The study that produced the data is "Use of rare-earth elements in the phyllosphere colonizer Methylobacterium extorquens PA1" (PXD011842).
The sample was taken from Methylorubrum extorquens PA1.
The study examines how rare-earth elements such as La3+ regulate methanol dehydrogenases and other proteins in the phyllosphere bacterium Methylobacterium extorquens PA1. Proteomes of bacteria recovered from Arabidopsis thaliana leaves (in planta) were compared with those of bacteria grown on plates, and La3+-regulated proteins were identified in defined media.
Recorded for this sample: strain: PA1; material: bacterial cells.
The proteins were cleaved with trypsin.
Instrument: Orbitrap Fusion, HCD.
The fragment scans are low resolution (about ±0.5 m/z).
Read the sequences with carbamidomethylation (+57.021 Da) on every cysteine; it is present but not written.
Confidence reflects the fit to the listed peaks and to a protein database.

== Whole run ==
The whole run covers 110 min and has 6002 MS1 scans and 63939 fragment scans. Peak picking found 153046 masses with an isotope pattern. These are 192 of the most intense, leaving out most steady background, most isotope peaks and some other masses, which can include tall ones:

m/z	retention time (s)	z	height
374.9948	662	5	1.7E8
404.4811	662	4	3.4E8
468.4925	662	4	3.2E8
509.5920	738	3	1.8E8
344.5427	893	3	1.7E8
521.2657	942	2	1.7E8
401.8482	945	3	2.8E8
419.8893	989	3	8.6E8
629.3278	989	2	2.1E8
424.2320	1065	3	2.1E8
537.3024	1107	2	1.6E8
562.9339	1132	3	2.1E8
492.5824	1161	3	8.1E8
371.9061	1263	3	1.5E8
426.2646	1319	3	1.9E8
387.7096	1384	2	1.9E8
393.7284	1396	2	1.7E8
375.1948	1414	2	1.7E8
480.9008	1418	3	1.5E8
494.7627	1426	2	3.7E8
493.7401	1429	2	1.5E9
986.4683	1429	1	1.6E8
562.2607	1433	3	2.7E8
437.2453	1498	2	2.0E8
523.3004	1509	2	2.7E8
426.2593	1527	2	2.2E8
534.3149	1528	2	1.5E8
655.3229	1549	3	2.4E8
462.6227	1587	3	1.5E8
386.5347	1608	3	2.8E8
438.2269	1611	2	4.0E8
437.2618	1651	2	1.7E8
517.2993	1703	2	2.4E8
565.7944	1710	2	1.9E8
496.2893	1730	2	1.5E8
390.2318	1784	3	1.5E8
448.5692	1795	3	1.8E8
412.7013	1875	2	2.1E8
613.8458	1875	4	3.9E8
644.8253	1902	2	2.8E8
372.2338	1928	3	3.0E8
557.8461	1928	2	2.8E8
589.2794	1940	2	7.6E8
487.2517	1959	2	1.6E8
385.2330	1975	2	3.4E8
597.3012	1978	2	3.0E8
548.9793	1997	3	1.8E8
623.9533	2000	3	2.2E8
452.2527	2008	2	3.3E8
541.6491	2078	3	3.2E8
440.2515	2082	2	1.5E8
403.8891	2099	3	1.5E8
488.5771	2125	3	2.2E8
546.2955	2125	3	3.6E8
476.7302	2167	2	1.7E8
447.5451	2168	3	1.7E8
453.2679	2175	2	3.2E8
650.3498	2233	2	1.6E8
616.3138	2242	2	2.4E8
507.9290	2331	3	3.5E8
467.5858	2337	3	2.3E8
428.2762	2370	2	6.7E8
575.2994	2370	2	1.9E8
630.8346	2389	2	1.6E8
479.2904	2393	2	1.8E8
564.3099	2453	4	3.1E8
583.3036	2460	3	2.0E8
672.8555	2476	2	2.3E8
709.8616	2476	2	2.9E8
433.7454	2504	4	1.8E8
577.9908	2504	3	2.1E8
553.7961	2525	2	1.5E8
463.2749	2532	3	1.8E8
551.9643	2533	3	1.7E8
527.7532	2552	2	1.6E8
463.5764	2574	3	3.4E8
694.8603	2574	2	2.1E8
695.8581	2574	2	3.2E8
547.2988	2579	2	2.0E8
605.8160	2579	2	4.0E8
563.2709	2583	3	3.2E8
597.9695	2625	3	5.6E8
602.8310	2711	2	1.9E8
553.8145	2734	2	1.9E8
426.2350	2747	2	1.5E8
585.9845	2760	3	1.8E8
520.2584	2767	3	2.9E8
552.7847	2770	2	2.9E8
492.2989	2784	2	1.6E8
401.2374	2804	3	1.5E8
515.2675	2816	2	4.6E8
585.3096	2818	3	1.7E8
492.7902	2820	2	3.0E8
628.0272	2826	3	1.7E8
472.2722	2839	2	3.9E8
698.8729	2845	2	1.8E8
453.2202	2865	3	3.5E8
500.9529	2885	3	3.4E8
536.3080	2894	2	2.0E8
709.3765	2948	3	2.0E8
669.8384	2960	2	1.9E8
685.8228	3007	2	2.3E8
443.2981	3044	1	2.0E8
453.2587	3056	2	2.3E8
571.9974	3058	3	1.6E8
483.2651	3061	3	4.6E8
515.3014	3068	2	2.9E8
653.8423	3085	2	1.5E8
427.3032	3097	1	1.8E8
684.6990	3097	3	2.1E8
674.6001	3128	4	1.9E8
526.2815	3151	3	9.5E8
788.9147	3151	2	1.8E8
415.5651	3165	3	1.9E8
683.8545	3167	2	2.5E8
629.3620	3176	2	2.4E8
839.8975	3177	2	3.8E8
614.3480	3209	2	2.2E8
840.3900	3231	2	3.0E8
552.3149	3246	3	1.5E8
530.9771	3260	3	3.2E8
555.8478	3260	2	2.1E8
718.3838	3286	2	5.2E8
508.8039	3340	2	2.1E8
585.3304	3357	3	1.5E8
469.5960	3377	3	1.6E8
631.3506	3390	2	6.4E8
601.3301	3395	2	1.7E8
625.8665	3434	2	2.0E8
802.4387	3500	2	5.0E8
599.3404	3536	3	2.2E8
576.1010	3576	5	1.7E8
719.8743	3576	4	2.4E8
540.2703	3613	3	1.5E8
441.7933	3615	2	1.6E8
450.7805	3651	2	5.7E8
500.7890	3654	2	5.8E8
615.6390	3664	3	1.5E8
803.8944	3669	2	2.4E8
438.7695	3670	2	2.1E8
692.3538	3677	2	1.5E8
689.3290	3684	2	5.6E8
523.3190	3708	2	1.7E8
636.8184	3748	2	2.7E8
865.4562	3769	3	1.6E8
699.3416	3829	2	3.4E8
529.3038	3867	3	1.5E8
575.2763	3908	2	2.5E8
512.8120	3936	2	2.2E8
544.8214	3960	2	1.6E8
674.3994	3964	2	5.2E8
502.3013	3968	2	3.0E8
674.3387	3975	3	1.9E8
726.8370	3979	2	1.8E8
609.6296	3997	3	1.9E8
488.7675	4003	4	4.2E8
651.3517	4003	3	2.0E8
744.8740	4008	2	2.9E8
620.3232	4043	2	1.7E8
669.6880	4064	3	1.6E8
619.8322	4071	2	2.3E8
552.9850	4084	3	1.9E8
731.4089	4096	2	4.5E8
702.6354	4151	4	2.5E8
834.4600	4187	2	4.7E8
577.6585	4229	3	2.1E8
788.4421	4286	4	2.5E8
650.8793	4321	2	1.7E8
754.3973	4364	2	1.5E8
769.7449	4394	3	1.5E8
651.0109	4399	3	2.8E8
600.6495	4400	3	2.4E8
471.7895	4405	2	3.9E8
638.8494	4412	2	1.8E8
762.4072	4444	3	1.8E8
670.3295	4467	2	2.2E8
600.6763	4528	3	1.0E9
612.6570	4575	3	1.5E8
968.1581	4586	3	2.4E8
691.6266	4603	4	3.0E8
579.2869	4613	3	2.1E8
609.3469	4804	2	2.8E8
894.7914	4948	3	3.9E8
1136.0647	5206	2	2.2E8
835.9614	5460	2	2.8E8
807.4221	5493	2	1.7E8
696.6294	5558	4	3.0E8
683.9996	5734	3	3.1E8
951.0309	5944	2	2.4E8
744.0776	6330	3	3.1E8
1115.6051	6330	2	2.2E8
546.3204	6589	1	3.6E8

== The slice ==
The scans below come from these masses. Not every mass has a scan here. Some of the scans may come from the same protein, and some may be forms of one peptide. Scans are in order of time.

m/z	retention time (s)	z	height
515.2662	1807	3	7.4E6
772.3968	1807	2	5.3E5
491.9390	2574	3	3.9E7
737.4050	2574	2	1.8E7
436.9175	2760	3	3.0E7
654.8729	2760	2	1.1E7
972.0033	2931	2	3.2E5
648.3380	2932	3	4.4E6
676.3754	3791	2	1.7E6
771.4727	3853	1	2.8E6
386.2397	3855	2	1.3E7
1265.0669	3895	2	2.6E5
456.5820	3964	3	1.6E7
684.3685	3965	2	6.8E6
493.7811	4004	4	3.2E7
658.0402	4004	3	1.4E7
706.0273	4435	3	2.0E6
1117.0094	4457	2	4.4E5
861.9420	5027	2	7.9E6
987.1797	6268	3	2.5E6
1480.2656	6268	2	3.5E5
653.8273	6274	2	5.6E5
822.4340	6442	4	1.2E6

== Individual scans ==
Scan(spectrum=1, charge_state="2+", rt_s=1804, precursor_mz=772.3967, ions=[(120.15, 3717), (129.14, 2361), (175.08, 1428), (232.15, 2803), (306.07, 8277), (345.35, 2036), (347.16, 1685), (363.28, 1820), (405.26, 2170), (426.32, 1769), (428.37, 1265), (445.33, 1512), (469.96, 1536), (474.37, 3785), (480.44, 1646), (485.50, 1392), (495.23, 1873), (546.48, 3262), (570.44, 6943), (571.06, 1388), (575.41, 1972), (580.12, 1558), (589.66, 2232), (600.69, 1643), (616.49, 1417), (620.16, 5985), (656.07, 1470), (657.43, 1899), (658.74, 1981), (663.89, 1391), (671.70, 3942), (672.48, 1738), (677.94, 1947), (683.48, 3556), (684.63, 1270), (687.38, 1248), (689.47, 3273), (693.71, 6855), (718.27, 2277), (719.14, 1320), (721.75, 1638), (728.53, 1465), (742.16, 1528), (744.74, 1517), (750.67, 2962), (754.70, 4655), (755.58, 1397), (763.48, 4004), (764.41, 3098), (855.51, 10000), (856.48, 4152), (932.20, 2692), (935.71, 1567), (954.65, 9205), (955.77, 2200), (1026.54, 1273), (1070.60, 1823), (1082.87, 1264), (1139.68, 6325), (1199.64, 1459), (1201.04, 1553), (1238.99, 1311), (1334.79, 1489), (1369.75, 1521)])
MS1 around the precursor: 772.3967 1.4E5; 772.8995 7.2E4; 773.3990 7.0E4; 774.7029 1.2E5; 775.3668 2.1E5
ID: TGFVGKVHEDELGR (0.99)
From: Adenosine kinase (BK022_13395, A0A1S1P509, Methylorubrum extorquens)
Peak annotations: 120.15: Imm-F, 175.08: y1, 232.15: y2, 306.07: b3, 345.35: y3, 405.26: b4, 428.37: y7^2+, 474.37: y4, 570.44: y10^2+, 620.16: y11^2+, 689.47: b7, 693.71: y12^2+, 718.27: y6, 719.14: y6 isotope, 763.48: precursor-H2O^2+, 855.51: y7, 856.48: y7 isotope, 954.65: y8, 955.77: y8 isotope, 1070.60: b10, 1082.87: y9, 1139.68: y10, 1199.64: b11, 1238.99: y11, 1369.75: b13

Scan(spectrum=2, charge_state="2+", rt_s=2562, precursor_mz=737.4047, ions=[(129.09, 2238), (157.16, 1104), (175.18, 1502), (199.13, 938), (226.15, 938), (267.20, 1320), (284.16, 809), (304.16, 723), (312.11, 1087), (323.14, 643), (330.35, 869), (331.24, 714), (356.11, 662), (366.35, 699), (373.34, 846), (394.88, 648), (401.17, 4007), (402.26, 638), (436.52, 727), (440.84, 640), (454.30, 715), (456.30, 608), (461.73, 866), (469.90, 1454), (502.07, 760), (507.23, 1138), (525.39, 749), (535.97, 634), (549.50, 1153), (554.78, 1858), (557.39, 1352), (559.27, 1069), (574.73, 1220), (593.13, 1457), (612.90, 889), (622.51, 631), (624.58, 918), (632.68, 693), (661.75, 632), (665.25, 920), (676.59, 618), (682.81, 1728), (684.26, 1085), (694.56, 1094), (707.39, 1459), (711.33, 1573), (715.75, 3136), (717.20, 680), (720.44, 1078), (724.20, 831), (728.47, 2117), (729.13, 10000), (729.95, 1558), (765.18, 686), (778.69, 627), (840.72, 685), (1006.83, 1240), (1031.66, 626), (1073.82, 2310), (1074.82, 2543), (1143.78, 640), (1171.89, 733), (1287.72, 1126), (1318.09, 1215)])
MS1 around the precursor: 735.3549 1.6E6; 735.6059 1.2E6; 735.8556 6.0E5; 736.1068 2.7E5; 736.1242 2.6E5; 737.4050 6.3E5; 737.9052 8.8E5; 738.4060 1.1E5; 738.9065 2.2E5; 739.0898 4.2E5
ID: REDTIVTTGGLVGR (0.90)
From: Sec translocon accessory complex subunit YajC (yajC, A0A1S1PBT6, Methylorubrum extorquens)
Peak annotations: 129.09: a1, 157.16: y1-H2O, 175.18: y1, 330.35: y7^2+, 373.34: a3, 401.17: b3, 402.26: b3 isotope, 728.47: precursor-H2O^2+, 1073.82: y11, 1143.78: b11, 1171.89: y12-NH3

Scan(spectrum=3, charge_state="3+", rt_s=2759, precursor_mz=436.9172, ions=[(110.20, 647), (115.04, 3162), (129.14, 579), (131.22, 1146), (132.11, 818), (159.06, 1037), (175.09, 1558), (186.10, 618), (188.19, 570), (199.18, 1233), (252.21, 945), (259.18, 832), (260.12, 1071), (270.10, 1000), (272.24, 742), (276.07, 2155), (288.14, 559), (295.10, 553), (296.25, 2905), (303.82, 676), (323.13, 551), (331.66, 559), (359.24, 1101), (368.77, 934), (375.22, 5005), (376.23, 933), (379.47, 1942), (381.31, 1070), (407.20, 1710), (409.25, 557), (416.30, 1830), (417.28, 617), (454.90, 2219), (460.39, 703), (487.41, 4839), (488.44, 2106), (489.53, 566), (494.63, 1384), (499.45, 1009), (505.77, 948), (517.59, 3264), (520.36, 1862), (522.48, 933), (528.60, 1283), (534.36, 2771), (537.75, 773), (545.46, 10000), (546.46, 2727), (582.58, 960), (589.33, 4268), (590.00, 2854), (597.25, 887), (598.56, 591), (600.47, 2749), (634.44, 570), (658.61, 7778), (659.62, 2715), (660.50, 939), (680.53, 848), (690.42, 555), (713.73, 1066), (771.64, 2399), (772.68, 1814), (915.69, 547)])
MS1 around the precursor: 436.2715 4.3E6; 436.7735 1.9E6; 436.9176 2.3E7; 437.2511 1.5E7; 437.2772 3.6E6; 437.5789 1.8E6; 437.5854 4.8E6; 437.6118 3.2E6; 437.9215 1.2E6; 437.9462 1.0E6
ID: GGQGTHLLGLVTR (0.99)
From: Adenosine kinase (BK022_13395, A0A1S1P509, Methylorubrum extorquens)
Peak annotations: 110.20: Imm-H, 115.04: b2, 175.09: y1, 188.19: y3^2+, 259.18: y2-NH3, 270.10: b6^2+, 272.24: a4, 276.07: y2, 303.82: y8^3+, 375.22: y3, 376.23: y3 isotope, 454.90: y8^2+, 505.77: y9^2+, 517.59: b11^2+, 545.46: y5, 546.46: y5 isotope, 634.44: b7-NH3, 658.61: y6, 659.62: y6 isotope, 771.64: y7

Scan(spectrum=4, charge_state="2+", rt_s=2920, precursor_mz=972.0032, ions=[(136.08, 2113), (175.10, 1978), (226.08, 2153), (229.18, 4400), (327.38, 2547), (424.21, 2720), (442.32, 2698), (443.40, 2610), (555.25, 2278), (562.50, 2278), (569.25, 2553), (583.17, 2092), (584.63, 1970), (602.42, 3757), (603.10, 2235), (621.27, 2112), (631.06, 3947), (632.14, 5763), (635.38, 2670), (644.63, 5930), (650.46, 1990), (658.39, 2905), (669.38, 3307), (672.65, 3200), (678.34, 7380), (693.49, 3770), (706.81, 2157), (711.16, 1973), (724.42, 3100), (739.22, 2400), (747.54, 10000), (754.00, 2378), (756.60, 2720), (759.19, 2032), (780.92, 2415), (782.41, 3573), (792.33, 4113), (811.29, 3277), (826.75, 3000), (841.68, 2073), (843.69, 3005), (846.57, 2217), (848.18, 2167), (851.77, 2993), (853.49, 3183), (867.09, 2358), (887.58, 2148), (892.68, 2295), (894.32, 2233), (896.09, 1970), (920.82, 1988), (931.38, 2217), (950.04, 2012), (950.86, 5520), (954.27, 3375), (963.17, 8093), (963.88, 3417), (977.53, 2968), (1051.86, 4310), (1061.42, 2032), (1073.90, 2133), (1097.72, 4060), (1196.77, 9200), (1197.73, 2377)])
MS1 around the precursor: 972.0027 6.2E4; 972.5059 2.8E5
ID: ATGVRFDVPPATEGPTTAR (0.90)
From: Adenosine kinase (BK022_13395, A0A1S1P509, Methylorubrum extorquens)
Peak annotations: 175.10: y1, 602.42: y6, 747.54: b7, 846.57: b8, 963.17: precursor-H2O^2+, 1097.72: y11, 1196.77: y12, 1197.73: y12 isotope

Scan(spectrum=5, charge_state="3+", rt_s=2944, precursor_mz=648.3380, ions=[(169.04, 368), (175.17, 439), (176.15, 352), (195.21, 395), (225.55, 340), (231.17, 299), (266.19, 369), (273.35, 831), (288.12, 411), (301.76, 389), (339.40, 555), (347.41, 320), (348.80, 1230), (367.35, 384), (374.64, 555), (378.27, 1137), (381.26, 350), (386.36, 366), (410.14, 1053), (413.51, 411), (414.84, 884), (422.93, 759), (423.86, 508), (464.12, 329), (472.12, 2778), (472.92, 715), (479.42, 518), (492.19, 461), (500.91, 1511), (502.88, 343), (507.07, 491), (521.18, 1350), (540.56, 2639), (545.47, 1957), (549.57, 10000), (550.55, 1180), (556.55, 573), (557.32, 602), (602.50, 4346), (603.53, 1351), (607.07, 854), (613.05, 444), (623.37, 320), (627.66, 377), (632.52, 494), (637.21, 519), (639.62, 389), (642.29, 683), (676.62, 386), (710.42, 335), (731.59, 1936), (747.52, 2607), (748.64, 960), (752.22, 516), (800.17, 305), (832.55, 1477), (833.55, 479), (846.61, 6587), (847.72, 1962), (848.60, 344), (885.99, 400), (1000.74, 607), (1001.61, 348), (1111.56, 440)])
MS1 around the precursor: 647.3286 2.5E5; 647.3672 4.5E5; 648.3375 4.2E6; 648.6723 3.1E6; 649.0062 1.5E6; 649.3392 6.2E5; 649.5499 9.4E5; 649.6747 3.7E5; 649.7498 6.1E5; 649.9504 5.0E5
Same neutral mass as scan 4, in a different charge state and at about the same time. The peaks in common include scan 4's b7, b8, y1 and y6.
ID: ATGVRFDVPPATEGPTTAR (0.99)
From: Adenosine kinase (BK022_13395, A0A1S1P509, Methylorubrum extorquens)
Peak annotations: 175.17: y1, 273.35: y5^2+, 301.76: y6^2+, 347.41: y3, 414.84: b8-H2O^2+, 500.91: y10^2+, 521.18: b10^2+, 540.56: y11-H2O^2+, 545.47: y5, 549.57: y11^2+, 556.55: b11^2+, 602.50: y6, 603.53: y6 isotope, 607.07: b12^2+, 632.52: b6, 731.59: y7, 747.52: b7, 832.55: y8, 833.55: y8 isotope, 846.61: b8, 847.72: b8 isotope, 1000.74: y10, 1001.61: y10 isotope

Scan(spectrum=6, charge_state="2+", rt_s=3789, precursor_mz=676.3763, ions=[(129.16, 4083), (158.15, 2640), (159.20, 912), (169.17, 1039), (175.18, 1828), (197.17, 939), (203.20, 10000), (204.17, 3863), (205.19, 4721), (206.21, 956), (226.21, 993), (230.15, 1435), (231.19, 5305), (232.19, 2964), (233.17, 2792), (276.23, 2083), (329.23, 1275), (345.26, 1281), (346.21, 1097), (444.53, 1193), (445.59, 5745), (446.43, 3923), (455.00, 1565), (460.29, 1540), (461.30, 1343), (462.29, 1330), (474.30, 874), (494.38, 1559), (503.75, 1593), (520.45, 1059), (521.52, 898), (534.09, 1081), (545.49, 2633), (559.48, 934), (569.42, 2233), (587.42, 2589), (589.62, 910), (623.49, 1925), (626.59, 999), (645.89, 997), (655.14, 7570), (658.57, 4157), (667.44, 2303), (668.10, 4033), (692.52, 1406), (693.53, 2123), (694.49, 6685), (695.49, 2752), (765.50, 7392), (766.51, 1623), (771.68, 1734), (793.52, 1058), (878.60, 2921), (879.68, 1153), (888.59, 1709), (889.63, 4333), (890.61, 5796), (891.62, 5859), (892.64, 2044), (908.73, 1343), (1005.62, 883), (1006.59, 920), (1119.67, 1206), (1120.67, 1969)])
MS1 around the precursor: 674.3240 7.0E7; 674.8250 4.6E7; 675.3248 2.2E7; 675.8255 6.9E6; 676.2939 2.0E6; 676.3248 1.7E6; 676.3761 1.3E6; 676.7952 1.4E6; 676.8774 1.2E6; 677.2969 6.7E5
ID: [Carbamyl]-GGQGTHLLGLVTR (0.45)
From: Adenosine kinase (BK022_13395, A0A1S1P509, Methylorubrum extorquens), if the peptide is right
Peak annotations: 158.15: b2, 175.18: y1, 276.23: y2, 444.53: b5, 455.00: y8^2+, 534.09: y10^2+, 545.49: y5, 626.59: y12^2+, 658.57: y6, 667.44: precursor-H2O^2+, 694.49: b7, 695.49: b7 isotope, 771.68: y7, 908.73: y8

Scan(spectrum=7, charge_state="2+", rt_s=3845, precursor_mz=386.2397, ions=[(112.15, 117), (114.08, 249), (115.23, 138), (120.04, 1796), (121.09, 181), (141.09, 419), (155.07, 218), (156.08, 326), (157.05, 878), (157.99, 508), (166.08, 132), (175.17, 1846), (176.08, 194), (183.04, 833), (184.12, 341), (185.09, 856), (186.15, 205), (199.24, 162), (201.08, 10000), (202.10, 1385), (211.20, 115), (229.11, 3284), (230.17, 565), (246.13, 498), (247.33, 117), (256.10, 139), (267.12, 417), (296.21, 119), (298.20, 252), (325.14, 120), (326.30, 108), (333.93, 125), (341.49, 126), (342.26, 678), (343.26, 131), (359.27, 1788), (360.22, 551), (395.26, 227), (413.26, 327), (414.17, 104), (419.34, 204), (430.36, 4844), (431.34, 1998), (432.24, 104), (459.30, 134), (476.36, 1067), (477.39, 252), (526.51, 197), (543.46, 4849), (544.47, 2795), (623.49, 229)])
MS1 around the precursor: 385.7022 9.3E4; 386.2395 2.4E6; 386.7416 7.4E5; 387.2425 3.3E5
ID: DLLALAR (0.98)
From: Adenosine kinase (BK022_13395, A0A1S1P509, Methylorubrum extorquens)
Peak annotations: 157.05: y1-H2O, 175.17: y1, 201.08: a2, 229.11: b2, 246.13: y2, 359.27: y3, 360.22: y3 isotope, 395.26: b4-H2O, 430.36: y4, 543.46: y5

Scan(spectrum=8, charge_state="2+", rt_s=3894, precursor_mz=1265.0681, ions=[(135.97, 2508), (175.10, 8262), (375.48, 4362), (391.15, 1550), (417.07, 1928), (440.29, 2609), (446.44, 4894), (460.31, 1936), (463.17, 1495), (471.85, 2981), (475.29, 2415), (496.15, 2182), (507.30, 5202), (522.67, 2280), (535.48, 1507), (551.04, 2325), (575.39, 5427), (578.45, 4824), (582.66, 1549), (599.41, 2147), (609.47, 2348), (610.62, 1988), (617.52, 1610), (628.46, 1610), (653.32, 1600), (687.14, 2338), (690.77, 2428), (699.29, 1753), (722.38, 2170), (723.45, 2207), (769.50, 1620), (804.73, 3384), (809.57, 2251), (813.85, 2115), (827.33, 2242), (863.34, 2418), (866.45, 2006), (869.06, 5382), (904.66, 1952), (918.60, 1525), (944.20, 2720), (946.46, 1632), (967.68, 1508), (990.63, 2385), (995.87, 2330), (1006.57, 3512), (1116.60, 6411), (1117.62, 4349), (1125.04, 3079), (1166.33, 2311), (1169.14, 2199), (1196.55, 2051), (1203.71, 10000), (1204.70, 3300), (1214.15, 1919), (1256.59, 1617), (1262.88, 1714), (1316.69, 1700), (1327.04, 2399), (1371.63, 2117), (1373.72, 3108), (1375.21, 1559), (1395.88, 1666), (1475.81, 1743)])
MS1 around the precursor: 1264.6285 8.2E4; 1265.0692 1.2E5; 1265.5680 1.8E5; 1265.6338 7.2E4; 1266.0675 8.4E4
ID: TM[Oxidation]NTYLGACQGLSPDDVDEATVR (0.99)
From: Adenosine kinase (BK022_13395, A0A1S1P509, Methylorubrum extorquens)
Peak annotations: 135.97: Imm-Y, 175.10: y1, 375.48: y3, 446.44: y4, 575.39: y5, 599.41: a5, 609.47: b5-H2O, 722.38: b6-H2O, 723.45: b6-NH3, 769.50: a7, 904.66: y8, 1116.60: y10, 1117.62: y10 isotope, 1196.55: b11-NH3, 1203.71: y11, 1204.70: y11 isotope, 1316.69: y12, 1373.72: y13, 1395.88: b13-H2O

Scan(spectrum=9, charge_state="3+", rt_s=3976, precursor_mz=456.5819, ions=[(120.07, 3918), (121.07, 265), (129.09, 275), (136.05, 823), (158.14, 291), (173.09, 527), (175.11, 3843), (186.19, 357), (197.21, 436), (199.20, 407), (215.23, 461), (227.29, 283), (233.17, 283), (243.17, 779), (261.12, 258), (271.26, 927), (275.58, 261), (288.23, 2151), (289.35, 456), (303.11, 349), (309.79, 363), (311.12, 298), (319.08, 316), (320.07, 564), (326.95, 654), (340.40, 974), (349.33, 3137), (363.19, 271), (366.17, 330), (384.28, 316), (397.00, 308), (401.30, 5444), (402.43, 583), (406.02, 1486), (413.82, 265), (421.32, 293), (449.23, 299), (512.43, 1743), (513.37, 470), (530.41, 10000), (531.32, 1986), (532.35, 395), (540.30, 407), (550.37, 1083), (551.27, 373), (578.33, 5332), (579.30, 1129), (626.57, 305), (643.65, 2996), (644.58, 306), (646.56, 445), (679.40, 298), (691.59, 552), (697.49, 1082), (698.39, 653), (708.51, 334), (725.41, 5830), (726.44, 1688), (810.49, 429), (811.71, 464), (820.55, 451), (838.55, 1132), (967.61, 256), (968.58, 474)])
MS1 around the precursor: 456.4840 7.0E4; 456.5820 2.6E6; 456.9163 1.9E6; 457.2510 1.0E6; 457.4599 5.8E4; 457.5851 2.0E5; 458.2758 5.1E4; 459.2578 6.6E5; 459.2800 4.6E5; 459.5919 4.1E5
ID: YREEFLELIR (0.99)
From: Adenosine kinase (BK022_13395, A0A1S1P509, Methylorubrum extorquens)
Peak annotations: 120.07: Imm-F, 136.05: Imm-Y, 158.14: y1-NH3, 175.11: y1, 271.26: y2-NH3, 288.23: y2, 363.19: b5^2+, 384.28: y3-NH3, 401.30: y3, 402.43: y3 isotope, 421.32: a3, 449.23: b3, 512.43: y4-H2O, 530.41: y4, 531.32: y4 isotope, 550.37: a4, 578.33: b4, 579.30: b4 isotope, 643.65: y5, 644.58: y5 isotope, 725.41: b5, 726.44: b5 isotope, 838.55: b6, 967.61: b7

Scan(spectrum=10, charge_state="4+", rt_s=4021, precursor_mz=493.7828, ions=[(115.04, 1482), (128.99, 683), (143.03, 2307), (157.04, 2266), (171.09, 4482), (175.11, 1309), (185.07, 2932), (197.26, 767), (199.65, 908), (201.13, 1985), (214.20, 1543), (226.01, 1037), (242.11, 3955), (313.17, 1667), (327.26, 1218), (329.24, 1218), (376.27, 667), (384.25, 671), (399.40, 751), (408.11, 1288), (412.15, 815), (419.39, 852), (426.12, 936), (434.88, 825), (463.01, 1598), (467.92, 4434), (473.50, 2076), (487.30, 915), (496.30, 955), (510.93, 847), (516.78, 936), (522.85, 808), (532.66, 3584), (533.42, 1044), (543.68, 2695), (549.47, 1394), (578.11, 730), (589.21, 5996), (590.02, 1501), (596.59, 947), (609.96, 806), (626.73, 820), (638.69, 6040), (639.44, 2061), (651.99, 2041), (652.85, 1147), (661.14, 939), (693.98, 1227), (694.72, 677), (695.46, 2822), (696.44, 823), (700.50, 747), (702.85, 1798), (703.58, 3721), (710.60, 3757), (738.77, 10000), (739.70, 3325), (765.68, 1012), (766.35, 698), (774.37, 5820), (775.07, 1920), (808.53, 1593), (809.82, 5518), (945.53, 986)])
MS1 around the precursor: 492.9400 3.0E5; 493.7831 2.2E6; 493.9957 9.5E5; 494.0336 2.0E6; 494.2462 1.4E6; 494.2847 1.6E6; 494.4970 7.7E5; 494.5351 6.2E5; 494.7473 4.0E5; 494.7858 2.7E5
ID: LGALAAAEVIEHIGARPQR (0.99)
From: Adenosine kinase (BK022_13395, A0A1S1P509, Methylorubrum extorquens)
Peak annotations: 143.03: a2, 157.04: y1-H2O, 171.09: b2, 175.11: y1, 214.20: a3, 242.11: b3, 327.26: a4, 426.12: b5 or y11^3+, 467.92: y8^2+, 532.66: y9^2+, 589.21: y10^2+, 638.69: y11^2+, 702.85: y12^2+, 738.77: y13^2+, 774.37: y14^2+, 809.82: y15^2+

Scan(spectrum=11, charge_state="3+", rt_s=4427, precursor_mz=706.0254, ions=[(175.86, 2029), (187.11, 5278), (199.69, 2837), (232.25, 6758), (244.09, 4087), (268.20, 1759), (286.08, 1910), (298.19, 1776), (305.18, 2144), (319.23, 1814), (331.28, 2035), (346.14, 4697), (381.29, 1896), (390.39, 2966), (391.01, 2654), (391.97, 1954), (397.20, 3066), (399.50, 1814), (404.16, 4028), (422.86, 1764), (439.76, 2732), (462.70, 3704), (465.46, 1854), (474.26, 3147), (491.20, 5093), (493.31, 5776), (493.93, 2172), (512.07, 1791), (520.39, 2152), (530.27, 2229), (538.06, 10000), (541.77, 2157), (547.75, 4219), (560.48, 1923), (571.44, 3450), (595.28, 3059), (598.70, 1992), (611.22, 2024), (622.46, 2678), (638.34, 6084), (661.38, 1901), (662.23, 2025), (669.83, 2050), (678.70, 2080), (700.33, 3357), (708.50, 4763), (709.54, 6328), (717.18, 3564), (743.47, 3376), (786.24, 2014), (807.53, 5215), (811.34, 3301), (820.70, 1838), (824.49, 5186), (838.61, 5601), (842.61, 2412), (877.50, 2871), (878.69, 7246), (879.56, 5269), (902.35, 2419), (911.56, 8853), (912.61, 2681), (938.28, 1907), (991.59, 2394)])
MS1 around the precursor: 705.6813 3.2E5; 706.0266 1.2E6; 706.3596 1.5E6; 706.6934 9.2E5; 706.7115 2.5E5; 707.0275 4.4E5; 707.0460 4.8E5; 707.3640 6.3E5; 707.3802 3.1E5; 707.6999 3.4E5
ID: VAHSAGNAVALTLSDAFCVGR (0.99)
From: Adenosine kinase (BK022_13395, A0A1S1P509, Methylorubrum extorquens)
Peak annotations: 232.25: y2, 319.23: b7^2+, 331.28: y3, 439.76: b10^2+, 491.20: y4, 638.34: y5, 700.33: precursor-H2O^3+, 708.50: b8, 709.54: y6, 807.53: b9, 824.49: y7, 878.69: b10, 879.56: b10 isotope, 911.56: y8, 912.61: y8 isotope, 991.59: b11

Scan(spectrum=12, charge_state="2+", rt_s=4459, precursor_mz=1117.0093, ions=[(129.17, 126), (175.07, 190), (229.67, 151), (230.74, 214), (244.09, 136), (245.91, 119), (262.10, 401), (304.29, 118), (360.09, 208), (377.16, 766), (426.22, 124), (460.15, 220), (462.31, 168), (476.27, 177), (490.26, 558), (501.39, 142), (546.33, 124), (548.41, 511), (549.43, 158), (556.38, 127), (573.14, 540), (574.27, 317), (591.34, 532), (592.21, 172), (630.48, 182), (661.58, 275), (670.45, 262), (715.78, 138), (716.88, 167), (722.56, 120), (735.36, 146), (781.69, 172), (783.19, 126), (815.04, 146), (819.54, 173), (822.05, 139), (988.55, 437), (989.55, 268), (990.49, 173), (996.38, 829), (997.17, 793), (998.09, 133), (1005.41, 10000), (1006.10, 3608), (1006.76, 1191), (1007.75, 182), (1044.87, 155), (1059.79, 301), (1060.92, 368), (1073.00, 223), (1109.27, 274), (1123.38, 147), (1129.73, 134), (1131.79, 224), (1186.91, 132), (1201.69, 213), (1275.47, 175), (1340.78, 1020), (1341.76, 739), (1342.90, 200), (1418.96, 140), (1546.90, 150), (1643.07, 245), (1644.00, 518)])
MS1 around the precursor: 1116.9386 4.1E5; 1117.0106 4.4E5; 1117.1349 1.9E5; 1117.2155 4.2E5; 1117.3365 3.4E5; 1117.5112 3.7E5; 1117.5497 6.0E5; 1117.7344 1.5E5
ID: M[Oxidation]NDLTPDASAAAAPDDLPFER (0.99)
From: Exodeoxyribonuclease 7 small subunit (xseB, B7KQR0, Methylorubrum extorquens)
Peak annotations: 262.10: b2, 304.29: y2, 360.09: b3-NH3, 377.16: b3, 490.26: b4, 548.41: y4, 549.43: y4 isotope, 591.34: b5, 592.21: b5 isotope, 661.58: y5, 670.45: b6-H2O, 988.55: y8, 989.55: y8 isotope, 1059.79: y9, 1201.69: y11

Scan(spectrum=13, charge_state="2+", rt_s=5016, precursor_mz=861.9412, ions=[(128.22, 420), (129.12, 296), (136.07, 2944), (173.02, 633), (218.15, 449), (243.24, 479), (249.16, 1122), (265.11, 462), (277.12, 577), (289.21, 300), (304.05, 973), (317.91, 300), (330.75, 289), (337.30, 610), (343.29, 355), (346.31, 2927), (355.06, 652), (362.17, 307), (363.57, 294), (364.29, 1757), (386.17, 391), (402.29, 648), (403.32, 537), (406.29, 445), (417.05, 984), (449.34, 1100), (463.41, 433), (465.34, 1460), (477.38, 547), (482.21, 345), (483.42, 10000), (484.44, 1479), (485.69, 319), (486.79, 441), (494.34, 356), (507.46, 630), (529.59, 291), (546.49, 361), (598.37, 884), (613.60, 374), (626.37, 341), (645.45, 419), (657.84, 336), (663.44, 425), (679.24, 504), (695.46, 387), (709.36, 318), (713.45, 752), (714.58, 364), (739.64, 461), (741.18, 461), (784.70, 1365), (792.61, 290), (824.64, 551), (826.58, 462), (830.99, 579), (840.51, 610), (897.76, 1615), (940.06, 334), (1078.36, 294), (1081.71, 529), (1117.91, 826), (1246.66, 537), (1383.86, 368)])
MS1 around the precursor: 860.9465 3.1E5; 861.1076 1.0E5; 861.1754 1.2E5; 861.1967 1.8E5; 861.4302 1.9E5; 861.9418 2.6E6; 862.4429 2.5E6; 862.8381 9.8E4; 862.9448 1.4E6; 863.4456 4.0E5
ID: VTYLEGYLWDPPAAK (0.99)
From: Adenosine kinase (BK022_13395, A0A1S1P509, Methylorubrum extorquens)
Peak annotations: 136.07: Imm-Y, 218.15: y2, 289.21: y3, 346.31: b3-H2O, 364.29: b3, 386.17: y4, 449.34: a4 or y8^2+, 465.34: y5-H2O, 477.38: b4, 483.42: y5, 484.44: y5 isotope, 598.37: y6, 645.45: b6-H2O, 663.44: b6, 784.70: y7, 826.58: b7, 897.76: y8, 1117.91: y10, 1246.66: y11

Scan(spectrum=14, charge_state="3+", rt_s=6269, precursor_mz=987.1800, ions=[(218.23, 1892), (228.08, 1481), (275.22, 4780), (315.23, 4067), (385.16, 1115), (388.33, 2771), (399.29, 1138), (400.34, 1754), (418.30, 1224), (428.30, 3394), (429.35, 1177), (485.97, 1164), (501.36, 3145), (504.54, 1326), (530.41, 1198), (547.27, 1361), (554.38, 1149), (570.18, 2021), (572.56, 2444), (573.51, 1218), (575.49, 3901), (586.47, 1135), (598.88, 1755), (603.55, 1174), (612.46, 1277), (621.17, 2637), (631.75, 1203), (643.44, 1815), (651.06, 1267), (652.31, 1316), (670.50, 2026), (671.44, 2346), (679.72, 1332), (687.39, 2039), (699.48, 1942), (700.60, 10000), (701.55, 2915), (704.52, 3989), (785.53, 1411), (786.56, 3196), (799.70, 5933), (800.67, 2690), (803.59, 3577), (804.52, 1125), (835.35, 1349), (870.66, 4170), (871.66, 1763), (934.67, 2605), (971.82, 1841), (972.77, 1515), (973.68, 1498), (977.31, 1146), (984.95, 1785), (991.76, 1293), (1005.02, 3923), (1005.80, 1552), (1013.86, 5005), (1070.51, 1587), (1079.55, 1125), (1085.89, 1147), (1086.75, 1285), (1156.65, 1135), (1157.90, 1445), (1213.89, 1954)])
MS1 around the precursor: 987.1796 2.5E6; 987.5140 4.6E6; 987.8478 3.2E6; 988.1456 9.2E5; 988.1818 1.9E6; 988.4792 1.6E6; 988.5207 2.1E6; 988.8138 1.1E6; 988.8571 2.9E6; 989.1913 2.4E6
ID: AENLFEVMGPATVVSGGSGANTAVGAALLGAK (0.99)
From: Adenosine kinase (BK022_13395, A0A1S1P509, Methylorubrum extorquens)
Peak annotations: 218.23: y2, 275.22: y3, 315.23: b3, 388.33: y4, 400.34: a4 or y9^2+, 428.30: b4, 429.35: b4 isotope, 501.36: y5, 572.56: y6, 573.51: y6 isotope, 575.49: b5, 643.44: y7, 651.06: y15^2+, 679.72: y16^2+, 700.60: y8, 701.55: y8 isotope, 704.52: b6, 785.53: b7-H2O, 786.56: b7-NH3, 799.70: y9, 800.67: y9 isotope, 803.59: b7, 804.52: b7 isotope, 870.66: y10, 871.66: y10 isotope, 934.67: b8, 971.82: y11, 991.76: b9, 1013.86: y24^2+, 1079.55: y25^2+, 1085.89: y12, 1213.89: y14

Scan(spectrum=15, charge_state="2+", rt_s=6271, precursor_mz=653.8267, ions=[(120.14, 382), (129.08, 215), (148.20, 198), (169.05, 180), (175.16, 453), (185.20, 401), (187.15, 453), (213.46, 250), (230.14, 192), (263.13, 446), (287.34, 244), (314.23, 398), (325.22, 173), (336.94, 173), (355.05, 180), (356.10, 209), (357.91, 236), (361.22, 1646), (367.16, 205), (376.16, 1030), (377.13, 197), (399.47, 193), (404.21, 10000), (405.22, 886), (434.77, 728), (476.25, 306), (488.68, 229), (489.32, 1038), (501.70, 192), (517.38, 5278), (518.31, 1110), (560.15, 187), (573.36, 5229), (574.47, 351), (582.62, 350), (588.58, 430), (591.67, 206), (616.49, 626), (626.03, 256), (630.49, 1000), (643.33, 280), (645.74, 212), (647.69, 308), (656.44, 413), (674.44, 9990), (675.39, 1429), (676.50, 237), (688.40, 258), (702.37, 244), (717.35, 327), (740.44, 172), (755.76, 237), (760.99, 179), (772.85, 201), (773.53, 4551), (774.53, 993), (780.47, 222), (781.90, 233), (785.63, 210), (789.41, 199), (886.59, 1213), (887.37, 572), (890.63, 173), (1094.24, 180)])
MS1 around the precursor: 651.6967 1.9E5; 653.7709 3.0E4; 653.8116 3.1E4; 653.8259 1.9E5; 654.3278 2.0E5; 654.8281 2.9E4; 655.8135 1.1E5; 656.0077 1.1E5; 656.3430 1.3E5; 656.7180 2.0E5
ID: CFILVTPDGER (0.99)
From: Adenosine kinase (BK022_13395, A0A1S1P509, Methylorubrum extorquens)
Peak annotations: 120.14: Imm-F, 175.16: y1, 361.22: y3, 476.25: y4, 573.36: y5, 574.47: y5 isotope, 656.44: y6-H2O, 674.44: y6, 675.39: y6 isotope, 773.53: y7, 774.53: y7 isotope, 886.59: y8

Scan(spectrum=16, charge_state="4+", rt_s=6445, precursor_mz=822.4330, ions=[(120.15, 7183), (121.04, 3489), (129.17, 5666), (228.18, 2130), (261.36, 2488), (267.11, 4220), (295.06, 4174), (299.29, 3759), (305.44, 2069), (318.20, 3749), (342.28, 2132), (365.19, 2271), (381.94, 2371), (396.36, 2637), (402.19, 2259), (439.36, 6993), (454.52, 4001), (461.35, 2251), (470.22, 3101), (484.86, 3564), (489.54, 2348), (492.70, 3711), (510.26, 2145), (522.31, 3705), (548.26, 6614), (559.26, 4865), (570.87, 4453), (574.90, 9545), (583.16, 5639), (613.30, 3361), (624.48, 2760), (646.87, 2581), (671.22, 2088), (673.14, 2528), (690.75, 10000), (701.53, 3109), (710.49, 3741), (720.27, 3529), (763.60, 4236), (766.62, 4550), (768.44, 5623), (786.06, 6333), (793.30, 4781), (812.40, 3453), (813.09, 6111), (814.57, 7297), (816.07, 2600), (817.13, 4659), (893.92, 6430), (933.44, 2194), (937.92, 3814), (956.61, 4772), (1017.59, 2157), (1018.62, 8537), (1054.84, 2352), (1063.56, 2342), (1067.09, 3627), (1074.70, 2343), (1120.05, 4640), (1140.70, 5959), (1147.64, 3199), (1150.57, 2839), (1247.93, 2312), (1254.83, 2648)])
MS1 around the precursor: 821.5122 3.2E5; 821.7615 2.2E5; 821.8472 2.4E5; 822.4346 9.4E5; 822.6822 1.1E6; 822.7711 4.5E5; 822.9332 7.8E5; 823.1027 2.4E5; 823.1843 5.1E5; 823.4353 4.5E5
ID: unassigned

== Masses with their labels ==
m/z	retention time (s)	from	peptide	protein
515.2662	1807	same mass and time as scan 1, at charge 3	TGFVGKVHEDELGR	Adenosine kinase (A0A1S1P509)
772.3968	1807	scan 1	TGFVGKVHEDELGR	Adenosine kinase (A0A1S1P509)
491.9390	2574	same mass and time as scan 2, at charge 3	REDTIVTTGGLVGR	yajC
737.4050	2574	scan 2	REDTIVTTGGLVGR	yajC
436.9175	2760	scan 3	GGQGTHLLGLVTR	Adenosine kinase (A0A1S1P509)
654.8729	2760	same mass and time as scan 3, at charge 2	GGQGTHLLGLVTR	Adenosine kinase (A0A1S1P509)
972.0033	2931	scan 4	ATGVRFDVPPATEGPTTAR	Adenosine kinase (A0A1S1P509)
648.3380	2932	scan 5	ATGVRFDVPPATEGPTTAR	Adenosine kinase (A0A1S1P509)
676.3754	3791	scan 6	[Carbamyl]-GGQGTHLLGLVTR (only a guess)	Adenosine kinase (A0A1S1P509), if the peptide is right
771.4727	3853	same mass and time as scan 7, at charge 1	DLLALAR	Adenosine kinase (A0A1S1P509)
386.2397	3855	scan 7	DLLALAR	Adenosine kinase (A0A1S1P509)
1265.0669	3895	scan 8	TM[Oxidation]NTYLGACQGLSPDDVDEATVR	Adenosine kinase (A0A1S1P509)
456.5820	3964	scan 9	YREEFLELIR	Adenosine kinase (A0A1S1P509)
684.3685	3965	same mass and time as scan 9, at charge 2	YREEFLELIR	Adenosine kinase (A0A1S1P509)
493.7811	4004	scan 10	LGALAAAEVIEHIGARPQR	Adenosine kinase (A0A1S1P509)
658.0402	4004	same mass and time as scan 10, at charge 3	LGALAAAEVIEHIGARPQR	Adenosine kinase (A0A1S1P509)
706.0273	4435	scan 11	VAHSAGNAVALTLSDAFCVGR	Adenosine kinase (A0A1S1P509)
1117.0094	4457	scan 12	M[Oxidation]NDLTPDASAAAAPDDLPFER	xseB
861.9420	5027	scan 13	VTYLEGYLWDPPAAK	Adenosine kinase (A0A1S1P509)
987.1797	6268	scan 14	AENLFEVMGPATVVSGGSGANTAVGAALLGAK	Adenosine kinase (A0A1S1P509)
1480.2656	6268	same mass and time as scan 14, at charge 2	AENLFEVMGPATVVSGGSGANTAVGAALLGAK	Adenosine kinase (A0A1S1P509)
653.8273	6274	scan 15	CFILVTPDGER	Adenosine kinase (A0A1S1P509)
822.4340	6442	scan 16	unknown	-

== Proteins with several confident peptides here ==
- Scans 1, 3, 4, 5, 7, 8, 9, 10, 11, 13, 14 and 15: 11 peptides of Adenosine kinase (BK022_13395, A0A1S1P509, Methylorubrum extorquens). These scans cover residues 44-89, 97-149, 153-167, 176-206, 241-253 and 307-332 of its 337 residues. Scan 6 may belong here too.